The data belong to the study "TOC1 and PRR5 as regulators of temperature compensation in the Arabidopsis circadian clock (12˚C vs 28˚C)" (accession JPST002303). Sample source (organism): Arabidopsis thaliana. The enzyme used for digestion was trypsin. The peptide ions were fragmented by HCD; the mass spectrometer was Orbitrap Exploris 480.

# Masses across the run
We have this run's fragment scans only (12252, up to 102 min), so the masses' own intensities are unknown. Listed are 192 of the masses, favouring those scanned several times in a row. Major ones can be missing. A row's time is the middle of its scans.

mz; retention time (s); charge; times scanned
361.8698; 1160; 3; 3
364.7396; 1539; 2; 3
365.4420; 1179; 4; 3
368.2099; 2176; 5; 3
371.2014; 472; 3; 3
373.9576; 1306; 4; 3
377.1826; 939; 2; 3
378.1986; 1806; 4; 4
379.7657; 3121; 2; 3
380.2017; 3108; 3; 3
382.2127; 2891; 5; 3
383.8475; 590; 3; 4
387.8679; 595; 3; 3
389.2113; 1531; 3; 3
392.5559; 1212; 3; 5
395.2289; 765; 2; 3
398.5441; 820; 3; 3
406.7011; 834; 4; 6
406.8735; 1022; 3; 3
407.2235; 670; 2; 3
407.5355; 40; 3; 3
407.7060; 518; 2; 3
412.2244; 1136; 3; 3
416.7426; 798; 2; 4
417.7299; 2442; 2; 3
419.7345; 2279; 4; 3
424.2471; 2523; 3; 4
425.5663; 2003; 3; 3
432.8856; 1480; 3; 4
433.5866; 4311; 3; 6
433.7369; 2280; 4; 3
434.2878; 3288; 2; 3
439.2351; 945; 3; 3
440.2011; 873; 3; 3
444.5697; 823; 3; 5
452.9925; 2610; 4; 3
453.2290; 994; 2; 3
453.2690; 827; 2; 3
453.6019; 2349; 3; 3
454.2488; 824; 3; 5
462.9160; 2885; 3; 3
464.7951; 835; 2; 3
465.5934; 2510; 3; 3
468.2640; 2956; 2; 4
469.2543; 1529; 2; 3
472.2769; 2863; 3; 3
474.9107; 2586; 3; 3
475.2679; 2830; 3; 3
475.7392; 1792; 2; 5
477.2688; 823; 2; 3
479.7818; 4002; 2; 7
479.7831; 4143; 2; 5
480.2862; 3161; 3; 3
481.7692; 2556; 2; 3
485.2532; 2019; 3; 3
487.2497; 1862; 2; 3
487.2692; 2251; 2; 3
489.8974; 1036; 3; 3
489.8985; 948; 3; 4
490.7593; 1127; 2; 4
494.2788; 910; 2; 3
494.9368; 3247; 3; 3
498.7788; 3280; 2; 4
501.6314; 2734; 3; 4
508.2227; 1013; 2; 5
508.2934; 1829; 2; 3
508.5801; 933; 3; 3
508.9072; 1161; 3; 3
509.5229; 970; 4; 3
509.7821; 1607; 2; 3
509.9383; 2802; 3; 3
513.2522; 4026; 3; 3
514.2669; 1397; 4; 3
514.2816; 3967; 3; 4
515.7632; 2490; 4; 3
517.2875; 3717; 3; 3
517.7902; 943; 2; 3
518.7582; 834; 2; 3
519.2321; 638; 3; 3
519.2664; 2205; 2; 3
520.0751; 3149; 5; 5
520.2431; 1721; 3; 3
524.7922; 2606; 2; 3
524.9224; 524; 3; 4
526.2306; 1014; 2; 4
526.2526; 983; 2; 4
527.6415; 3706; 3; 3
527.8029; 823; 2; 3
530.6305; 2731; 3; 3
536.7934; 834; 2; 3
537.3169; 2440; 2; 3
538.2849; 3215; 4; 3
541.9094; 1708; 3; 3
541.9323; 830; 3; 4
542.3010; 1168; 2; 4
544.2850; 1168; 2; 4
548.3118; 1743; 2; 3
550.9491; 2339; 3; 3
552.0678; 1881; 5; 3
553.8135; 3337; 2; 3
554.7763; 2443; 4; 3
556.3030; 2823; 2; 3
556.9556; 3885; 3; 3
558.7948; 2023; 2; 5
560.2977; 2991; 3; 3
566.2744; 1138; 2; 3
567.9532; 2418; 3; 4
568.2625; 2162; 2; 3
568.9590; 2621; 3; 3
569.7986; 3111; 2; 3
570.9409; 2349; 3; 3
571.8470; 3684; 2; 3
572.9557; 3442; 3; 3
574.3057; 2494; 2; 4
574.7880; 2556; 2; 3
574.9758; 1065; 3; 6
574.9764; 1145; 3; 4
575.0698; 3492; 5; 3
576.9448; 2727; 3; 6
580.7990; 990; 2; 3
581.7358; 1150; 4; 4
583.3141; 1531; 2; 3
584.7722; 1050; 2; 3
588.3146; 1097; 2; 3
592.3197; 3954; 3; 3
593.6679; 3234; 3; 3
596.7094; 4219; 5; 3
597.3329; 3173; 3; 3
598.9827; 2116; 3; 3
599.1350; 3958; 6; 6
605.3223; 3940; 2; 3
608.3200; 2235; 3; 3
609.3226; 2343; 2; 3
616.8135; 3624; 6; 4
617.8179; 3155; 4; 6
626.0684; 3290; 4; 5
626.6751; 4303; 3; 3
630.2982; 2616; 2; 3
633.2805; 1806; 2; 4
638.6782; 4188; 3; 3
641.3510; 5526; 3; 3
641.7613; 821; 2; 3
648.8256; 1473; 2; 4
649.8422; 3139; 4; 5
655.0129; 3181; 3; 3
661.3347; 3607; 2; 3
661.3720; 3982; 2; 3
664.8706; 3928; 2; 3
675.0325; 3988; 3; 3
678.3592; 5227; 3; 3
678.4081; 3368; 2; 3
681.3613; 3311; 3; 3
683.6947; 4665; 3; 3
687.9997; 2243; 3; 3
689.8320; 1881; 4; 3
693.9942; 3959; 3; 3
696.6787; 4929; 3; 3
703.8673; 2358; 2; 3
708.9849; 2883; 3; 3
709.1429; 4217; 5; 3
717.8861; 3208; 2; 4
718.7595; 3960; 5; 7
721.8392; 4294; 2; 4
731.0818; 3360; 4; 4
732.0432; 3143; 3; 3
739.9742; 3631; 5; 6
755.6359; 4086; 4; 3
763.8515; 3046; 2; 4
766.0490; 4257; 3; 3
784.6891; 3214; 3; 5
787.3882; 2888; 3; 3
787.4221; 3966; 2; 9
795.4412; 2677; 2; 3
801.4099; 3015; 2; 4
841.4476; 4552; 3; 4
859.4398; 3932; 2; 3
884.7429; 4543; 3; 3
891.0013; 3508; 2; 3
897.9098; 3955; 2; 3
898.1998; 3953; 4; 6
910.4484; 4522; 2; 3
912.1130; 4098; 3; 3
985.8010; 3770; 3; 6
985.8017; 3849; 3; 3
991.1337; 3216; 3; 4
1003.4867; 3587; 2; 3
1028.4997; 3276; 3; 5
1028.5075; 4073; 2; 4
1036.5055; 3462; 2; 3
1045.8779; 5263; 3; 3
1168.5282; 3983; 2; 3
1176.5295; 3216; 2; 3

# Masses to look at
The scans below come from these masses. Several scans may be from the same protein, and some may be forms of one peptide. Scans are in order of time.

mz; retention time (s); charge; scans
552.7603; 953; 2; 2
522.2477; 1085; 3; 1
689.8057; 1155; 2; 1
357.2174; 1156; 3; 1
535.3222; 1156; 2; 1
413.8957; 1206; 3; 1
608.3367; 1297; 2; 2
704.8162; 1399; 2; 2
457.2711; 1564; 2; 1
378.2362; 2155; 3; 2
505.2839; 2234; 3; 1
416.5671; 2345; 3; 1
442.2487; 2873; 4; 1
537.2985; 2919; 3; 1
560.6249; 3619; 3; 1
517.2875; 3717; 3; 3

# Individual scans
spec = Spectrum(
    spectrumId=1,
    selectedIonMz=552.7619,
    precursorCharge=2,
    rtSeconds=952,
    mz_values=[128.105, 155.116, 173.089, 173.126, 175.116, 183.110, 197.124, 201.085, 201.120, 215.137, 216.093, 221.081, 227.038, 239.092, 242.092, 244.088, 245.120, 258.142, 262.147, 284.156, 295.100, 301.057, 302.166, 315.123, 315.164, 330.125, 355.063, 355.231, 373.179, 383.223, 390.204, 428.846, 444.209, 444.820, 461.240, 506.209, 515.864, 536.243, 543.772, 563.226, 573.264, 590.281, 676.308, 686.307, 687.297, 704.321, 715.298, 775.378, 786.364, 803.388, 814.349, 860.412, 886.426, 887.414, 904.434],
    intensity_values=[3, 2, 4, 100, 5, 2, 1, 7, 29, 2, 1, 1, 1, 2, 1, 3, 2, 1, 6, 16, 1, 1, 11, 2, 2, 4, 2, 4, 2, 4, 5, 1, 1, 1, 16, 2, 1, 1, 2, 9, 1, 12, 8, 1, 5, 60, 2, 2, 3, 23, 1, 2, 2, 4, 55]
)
Fragment matches: y8 at 904.434, y5 at 563.226, y6 at 676.308, b2 at 201.085, y1 at 175.116, a2 at 173.089, b3 at 330.125, y7 at 775.378, y4 at 506.209
Possible peptides:
1. AEEVLGGNC[Carbamidomethyl]R - 0.90
From: Adagio protein 1 (ADO1, Q94BT6)
Likely interfering peptide: SITVNEAQSR (2+), giving b2 at 201.120, y2 at 262.147, b3 at 302.166, y3 at 390.204, y4 at 461.240, y5 at 590.281, y6 at 704.321, y7 at 803.388

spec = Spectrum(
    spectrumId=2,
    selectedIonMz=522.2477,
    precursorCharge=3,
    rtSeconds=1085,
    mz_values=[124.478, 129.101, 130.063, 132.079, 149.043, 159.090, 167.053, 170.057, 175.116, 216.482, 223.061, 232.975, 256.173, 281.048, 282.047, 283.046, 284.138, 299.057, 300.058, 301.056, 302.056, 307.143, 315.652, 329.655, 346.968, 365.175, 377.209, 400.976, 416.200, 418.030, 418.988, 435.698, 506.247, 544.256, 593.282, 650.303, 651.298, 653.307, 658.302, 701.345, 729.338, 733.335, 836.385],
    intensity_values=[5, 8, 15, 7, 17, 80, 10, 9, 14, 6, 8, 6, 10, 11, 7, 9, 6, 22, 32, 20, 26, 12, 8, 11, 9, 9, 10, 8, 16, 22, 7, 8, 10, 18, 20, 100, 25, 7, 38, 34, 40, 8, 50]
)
Fragment matches: y6 at 650.303, imm W at 159.090, y7 at 836.385, b6 at 729.338, b5 at 658.302, a6 at 701.345, y5 at 593.282, b4 at 544.256, b3 at 416.200, y1 at 175.116, b5(2+) at 329.655, y3 at 377.209, b2 at 256.173, y4 at 506.247, b6(2+) at 365.175
Possible peptides:
1. RVC[Carbamidomethyl]QNAWGSETTR - 0.99
From: Adagio protein 1 (ADO1, Q94BT6)

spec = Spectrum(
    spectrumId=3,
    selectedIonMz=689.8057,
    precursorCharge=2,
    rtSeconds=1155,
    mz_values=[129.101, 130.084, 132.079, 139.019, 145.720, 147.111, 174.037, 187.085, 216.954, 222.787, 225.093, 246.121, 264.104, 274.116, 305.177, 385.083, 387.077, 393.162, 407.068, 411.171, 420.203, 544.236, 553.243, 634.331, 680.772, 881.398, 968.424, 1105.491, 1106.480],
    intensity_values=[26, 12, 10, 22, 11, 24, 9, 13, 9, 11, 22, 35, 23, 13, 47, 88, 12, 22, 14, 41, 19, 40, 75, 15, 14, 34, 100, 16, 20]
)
Fragment matches: y9 at 968.424, y10(2+) at 553.243, y3 at 305.177, b3 at 411.171, y10-H2O(2+) at 544.236, a2 at 246.121, y8 at 881.398, y1-H2O at 129.101, y1 at 147.111, internal HS at 225.093, b3-H2O at 393.162, y4 at 420.203, y10 at 1105.491, y6 at 634.331, b2 at 274.116, y1-NH3 at 130.084
Possible peptides:
1. SWHSSC[Carbamidomethyl]TLDGTK - 0.99
From: Adagio protein 1 (ADO1, Q94BT6) (or a close relative)

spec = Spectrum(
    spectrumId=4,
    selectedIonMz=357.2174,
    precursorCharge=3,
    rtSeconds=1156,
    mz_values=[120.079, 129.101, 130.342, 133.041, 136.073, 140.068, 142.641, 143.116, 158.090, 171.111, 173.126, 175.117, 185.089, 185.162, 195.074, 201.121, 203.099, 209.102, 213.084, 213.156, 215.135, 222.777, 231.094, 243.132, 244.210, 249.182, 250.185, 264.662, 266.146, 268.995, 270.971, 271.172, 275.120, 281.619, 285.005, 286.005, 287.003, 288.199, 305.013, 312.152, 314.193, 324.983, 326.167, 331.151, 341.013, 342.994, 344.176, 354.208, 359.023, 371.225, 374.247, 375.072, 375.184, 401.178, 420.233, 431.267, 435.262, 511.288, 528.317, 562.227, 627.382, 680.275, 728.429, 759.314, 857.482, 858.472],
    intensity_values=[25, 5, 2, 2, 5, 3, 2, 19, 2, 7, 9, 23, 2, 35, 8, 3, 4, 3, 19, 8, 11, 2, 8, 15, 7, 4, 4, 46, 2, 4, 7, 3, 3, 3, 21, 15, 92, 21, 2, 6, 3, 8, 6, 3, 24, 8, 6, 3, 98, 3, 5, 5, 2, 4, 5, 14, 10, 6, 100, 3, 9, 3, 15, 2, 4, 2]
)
Fragment matches: y5 at 528.317, y5(2+) at 264.662, a2 at 185.162, y1 at 175.117, y7 at 728.429, y4 at 431.267, y6 at 627.382, b2 at 213.156, internal LET-H2O at 326.167, y5-NH3 at 511.288, internal LET at 344.176, y3 at 374.247, y8-H2O(2+) at 420.233, y8 at 857.482, y6(2+) at 314.193, internal PGAK at 354.208, y1-NH3 at 158.090
Possible peptides:
1. VLETVPGAKR - 0.99
From: Adagio protein 1 (ADO1, Q94BT6)

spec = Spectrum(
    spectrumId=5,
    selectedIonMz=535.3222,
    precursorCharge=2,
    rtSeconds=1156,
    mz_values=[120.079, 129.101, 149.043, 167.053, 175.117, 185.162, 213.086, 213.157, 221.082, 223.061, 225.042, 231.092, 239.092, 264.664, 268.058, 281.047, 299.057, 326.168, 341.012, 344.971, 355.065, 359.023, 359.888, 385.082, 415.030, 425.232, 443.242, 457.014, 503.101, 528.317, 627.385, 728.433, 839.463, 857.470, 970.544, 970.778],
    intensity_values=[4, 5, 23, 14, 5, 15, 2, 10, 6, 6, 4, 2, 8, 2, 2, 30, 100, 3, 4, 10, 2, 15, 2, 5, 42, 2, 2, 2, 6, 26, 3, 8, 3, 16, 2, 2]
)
Same neutral mass as scan 4, at another charge and at about the same time. Shared peaks include that scan's b2, y1, y5, y5(2+), y6, y7 and y8.
Fragment matches: y5 at 528.317, y8 at 857.470, a2 at 185.162, b2 at 213.157, y7 at 728.433, y1 at 175.117, y6 at 627.385, y8-H2O at 839.463, y9 at 970.544, b4-H2O at 425.232, b4 at 443.242, y5(2+) at 264.664
Possible peptides:
1. VLETVPGAKR - 0.99
From: Adagio protein 1 (ADO1, Q94BT6)

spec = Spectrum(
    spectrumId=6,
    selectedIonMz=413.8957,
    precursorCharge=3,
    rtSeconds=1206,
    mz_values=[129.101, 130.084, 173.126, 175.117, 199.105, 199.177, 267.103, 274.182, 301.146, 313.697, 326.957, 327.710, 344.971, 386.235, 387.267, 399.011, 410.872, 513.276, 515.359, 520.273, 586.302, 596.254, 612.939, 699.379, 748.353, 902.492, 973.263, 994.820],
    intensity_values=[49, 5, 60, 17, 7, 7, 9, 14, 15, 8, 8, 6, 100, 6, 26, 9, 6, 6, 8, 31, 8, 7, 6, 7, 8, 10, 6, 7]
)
Fragment matches: a2 at 173.126, y8(2+) at 520.273, y3 at 387.267, y1 at 175.117, y2 at 274.182, y4 at 515.359, y5-H2O(2+) at 313.697, b5 at 596.254
Possible peptides:
1. SLHEEEKLVR - 0.99
From: Eukaryotic translation initiation factor 3 subunit B (TIF3B1, Q9C5Z1)

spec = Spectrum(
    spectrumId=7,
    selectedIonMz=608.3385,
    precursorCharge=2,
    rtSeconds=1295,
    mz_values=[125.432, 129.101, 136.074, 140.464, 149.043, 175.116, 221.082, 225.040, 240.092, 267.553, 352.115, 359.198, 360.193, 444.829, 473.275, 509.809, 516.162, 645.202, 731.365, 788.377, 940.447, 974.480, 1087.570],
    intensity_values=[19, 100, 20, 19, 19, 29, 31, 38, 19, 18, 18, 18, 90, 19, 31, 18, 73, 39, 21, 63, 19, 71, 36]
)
Fragment matches: y10 at 974.480, y8 at 788.377, y11 at 1087.570, y1 at 175.116, y7 at 731.365, y3 at 359.198
Possible peptides:
1. KLSVGGSVEPSR - 0.99
From: Adagio protein 1 (ADO1, Q94BT6)

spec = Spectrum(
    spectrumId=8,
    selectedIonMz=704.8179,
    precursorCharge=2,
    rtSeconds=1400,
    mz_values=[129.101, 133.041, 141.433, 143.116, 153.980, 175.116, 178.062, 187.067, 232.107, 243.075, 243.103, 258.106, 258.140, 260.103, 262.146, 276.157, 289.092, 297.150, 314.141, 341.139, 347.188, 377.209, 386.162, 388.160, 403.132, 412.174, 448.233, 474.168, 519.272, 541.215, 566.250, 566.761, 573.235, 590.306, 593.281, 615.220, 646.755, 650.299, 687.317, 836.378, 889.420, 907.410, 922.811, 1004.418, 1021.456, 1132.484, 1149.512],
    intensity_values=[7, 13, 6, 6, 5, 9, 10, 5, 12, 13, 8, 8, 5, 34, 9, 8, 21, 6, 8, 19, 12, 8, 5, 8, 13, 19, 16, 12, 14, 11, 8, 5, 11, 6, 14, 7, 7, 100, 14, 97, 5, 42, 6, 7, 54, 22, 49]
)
Compared with scan 2, the neutral mass is about 156.10 Da lighter. The peaks in common include scan 2's y1, y3, y5, y6 and y7. Moved by the same mass: scan 2's b3 to 260.103 (b2 here), b4 to 388.160 (b3 here), b6 to 573.235 (b5 here).
Fragment matches: y6 at 650.299, y7 at 836.378, y9 at 1021.456, y10 at 1149.512, y8 at 907.410, b2 at 260.103, y10-NH3 at 1132.484, internal C[Carbamidomethyl]Q at 289.092, y5 at 593.281, internal C[Carbamidomethyl]QN at 403.132, imm C(cam) at 133.041, a2 at 232.107, internal C[Carbamidomethyl]QNA at 474.168, b5 at 573.235, y1 at 175.116, y10-H2O(2+) at 566.250, y3 at 377.209, internal QNA at 314.141, b3 at 388.160, internal QN at 243.103, y11-NH3(2+) at 646.755
Possible peptides:
1. VC[Carbamidomethyl]QNAWGSETTR - 0.99
From: Adagio protein 1 (ADO1, Q94BT6)

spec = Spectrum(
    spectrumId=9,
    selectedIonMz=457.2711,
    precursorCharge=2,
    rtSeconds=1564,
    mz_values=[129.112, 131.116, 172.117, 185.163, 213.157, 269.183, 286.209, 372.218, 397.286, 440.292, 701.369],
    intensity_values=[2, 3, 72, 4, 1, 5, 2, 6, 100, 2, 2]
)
Compared with scan 5, the neutral mass is about 156.10 Da lighter. Recurring here: that scan's b2. Moved by the same mass: that scan's y5 to 372.218 (y4 here), y8 to 701.369 (y7 here).
Fragment matches: y4 at 372.218, a2 at 185.163, y7 at 701.369, b2 at 213.157
Possible peptides:
1. VLETVPGAK - 0.90
From: Adagio protein 1 (ADO1, Q94BT6)

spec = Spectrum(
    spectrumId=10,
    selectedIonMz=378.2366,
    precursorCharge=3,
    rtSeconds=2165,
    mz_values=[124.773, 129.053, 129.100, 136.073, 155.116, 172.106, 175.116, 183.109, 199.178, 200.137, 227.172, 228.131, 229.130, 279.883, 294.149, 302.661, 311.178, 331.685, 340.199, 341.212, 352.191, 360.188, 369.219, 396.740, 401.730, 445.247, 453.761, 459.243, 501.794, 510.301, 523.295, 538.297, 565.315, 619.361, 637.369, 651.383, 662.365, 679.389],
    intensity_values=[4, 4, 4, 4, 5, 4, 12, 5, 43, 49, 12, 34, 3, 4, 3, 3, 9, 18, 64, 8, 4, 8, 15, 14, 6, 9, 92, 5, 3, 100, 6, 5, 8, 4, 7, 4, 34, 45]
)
Fragment matches: y9(2+) at 510.301, y8(2+) at 453.761, y6(2+) at 340.199, internal LN-CO at 200.137, y6 at 679.389, a2 at 199.178, y6-NH3 at 662.365, internal LN at 228.131, y6-NH3(2+) at 331.685, y3 at 369.219, y7(2+) at 396.740, b2 at 227.172, y1 at 175.116, internal PGR at 311.178, y8-NH3(2+) at 445.247, y5-NH3 at 565.315, b3 at 341.212, y3-NH3 at 352.191
Possible peptides:
1. ILNIPGRPPR - 0.99
From: Adagio protein 1 (ADO1, Q94BT6)

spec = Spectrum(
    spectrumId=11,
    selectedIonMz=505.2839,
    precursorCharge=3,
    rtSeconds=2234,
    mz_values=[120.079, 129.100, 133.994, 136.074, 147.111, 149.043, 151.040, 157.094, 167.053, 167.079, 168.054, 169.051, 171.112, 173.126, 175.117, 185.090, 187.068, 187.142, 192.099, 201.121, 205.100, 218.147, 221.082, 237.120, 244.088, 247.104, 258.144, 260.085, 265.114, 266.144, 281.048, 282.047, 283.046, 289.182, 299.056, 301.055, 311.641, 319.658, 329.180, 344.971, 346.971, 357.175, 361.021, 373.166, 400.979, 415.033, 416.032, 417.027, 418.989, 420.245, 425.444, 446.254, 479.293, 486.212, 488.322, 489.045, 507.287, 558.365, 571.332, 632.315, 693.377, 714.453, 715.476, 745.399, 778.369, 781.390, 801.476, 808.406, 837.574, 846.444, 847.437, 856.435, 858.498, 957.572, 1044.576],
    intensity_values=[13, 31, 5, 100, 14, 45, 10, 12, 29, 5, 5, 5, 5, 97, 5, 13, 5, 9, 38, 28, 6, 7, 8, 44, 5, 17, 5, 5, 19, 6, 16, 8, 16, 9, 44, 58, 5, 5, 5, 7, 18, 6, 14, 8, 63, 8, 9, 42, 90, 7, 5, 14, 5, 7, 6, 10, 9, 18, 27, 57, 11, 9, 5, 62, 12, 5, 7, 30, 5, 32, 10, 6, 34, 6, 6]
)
Fragment matches: a2 at 173.126, y9 at 858.498, y1-H2O at 129.100, b2 at 201.121, y12(2+) at 571.332, y5 at 558.365, y1 at 147.111, y7 at 714.453, b4 at 373.166, y10 at 957.572, y10(2+) at 479.293, b3 at 258.144
Possible peptides:
1. LSGDPSVGSGVAALRK - 0.90
From: Ribonuclease J (RNJ, Q84W56)
Likely interfering peptide: YTLGEGLEK (2+), giving b2 at 265.114, y4 at 446.254, y6 at 632.315, y7 at 745.399, y8 at 846.444

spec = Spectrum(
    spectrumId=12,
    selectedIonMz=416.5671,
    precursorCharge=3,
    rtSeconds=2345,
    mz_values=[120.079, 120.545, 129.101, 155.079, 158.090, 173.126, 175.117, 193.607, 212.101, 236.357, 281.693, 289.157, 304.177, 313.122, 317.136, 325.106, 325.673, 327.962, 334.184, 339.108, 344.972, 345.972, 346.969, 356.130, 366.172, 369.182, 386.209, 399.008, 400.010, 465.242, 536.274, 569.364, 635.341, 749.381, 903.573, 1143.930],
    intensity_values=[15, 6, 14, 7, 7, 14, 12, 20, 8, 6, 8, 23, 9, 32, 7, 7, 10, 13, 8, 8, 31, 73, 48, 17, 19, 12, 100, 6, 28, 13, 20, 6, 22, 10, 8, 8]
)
Fragment matches: y4 at 386.209, y3 at 289.157, b6 at 635.341, y4(2+) at 193.607, b5 at 536.274, b3 at 366.172, b4 at 465.242, y1 at 175.117, y4-NH3 at 369.182, b7 at 749.381, internal PGG at 212.101, y1-NH3 at 158.090
Possible peptides:
1. LDHVAVNLPGGR - 0.99
From: Adagio protein 1 (ADO1, Q94BT6)

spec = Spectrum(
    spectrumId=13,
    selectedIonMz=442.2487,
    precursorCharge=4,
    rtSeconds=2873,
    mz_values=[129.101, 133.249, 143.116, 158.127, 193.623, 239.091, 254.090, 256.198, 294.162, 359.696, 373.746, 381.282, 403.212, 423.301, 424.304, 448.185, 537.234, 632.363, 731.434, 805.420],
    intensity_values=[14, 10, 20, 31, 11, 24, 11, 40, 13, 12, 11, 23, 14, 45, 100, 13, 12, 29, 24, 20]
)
Fragment matches: y5 at 632.363, y6 at 731.434, b7 at 805.420, b7(2+) at 403.212, y1-H2O at 129.101, b2 at 294.162, b6(2+) at 359.696
Possible peptides:
1. RHPLVDSMVVSEIRK - 0.90
From: Adagio protein 1 (ADO1, Q94BT6)

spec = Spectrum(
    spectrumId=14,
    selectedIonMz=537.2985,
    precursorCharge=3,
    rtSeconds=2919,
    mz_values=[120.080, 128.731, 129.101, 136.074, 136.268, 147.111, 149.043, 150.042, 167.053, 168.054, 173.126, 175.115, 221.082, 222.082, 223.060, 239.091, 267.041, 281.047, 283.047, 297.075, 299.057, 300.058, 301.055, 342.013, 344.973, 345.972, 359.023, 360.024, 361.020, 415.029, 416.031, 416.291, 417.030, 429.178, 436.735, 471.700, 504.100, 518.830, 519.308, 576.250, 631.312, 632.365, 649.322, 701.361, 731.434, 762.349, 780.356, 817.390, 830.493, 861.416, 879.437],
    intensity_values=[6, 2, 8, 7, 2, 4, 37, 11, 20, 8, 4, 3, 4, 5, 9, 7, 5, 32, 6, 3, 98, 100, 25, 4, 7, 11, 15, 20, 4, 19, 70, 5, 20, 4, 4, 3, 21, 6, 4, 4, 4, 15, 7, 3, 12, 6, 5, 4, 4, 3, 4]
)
Against scan 13, this peptide measures about 156.09 Da lighter. The peaks in common include that scan's y5 and y6. Moved by the same mass: scan 13's b7 to 649.322 (b6 here).
Fragment matches: y5 at 632.365, y6 at 731.434, y1-H2O at 129.101, b6 at 649.322, b7-H2O at 762.349, b7 at 780.356, y3 at 416.291, y1 at 147.111, b6-H2O at 631.312, y7 at 830.493, b8 at 879.437, b8-H2O at 861.416
Possible peptides:
1. HPLVDSMVVSEIRK - 0.90
From: Adagio protein 1 (ADO1, Q94BT6)

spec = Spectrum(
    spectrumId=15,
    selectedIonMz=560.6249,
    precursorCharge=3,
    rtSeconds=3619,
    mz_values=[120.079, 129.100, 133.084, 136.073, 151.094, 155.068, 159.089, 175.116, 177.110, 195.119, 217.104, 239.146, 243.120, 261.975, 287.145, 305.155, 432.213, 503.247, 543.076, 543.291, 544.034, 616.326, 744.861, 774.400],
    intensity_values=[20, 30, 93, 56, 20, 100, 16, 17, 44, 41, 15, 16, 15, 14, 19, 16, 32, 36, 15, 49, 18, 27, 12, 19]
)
Fragment matches: imm Y at 136.073, y5 at 503.247, y4 at 432.213, y6 at 616.326, b5(2+) at 287.145, y8 at 774.400, y1 at 175.116, y5-H2O(2+) at 243.120
Possible peptides:
1. EKSIDGIYSALAAGER - 0.90
From: Adagio protein 1 (ADO1, Q94BT6)

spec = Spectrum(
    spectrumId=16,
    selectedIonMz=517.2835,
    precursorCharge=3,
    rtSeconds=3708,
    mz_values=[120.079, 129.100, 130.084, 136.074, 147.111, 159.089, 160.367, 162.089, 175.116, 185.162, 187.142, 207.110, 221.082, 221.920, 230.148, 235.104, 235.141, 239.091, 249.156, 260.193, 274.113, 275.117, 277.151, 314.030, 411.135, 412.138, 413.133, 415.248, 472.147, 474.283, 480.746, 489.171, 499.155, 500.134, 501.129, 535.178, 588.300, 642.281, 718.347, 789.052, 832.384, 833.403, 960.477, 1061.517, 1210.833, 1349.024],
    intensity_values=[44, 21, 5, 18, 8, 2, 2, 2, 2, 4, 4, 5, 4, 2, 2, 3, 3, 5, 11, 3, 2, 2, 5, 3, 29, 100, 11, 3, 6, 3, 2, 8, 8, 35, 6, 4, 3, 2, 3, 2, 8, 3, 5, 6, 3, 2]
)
Fragment matches: imm Y at 136.074, a2 at 249.156, y6 at 832.384, y8 at 1061.517, b2 at 277.151, y7 at 960.477, y3 at 474.283, y5 at 718.347, y7(2+) at 480.746, imm W at 159.089, y1 at 175.116
Possible peptides:
1. LYVLTKNEDLWR - 0.99
From: Adagio protein 1 (ADO1, Q94BT6)

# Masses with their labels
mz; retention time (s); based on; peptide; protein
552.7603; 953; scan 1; AEEVLGGNC[Carbamidomethyl]R; ADO1
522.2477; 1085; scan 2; RVC[Carbamidomethyl]QNAWGSETTR; ADO1
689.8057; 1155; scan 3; SWHSSC[Carbamidomethyl]TLDGTK; ADO1 (or a close relative)
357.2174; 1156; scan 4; VLETVPGAKR; ADO1
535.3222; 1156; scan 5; VLETVPGAKR; ADO1
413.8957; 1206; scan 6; SLHEEEKLVR; TIF3B1
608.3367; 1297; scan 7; KLSVGGSVEPSR; ADO1
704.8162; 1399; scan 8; VC[Carbamidomethyl]QNAWGSETTR; ADO1
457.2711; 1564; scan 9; VLETVPGAK; ADO1
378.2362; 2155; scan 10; ILNIPGRPPR; ADO1
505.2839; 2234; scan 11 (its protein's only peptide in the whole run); LSGDPSVGSGVAALRK; RNJ (rests on one peptide)
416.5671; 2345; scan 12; LDHVAVNLPGGR; ADO1
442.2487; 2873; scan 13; RHPLVDSMVVSEIRK; ADO1
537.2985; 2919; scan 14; HPLVDSMVVSEIRK; ADO1
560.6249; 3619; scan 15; EKSIDGIYSALAAGER; ADO1
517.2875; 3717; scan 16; LYVLTKNEDLWR; ADO1

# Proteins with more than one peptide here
- Scans 1, 2, 3, 4, 5, 7, 8, 9, 10, 12, 13, 14, 15 and 16: 13 peptides of Adagio protein 1 (ADO1, Q94BT6). These scans cover residues 74-83, 95-109, 173-188, 228-262, 282-293, 398-409, 517-528 and 559-568 of its 609 residues. 1 of the peptides could also come from a close relative.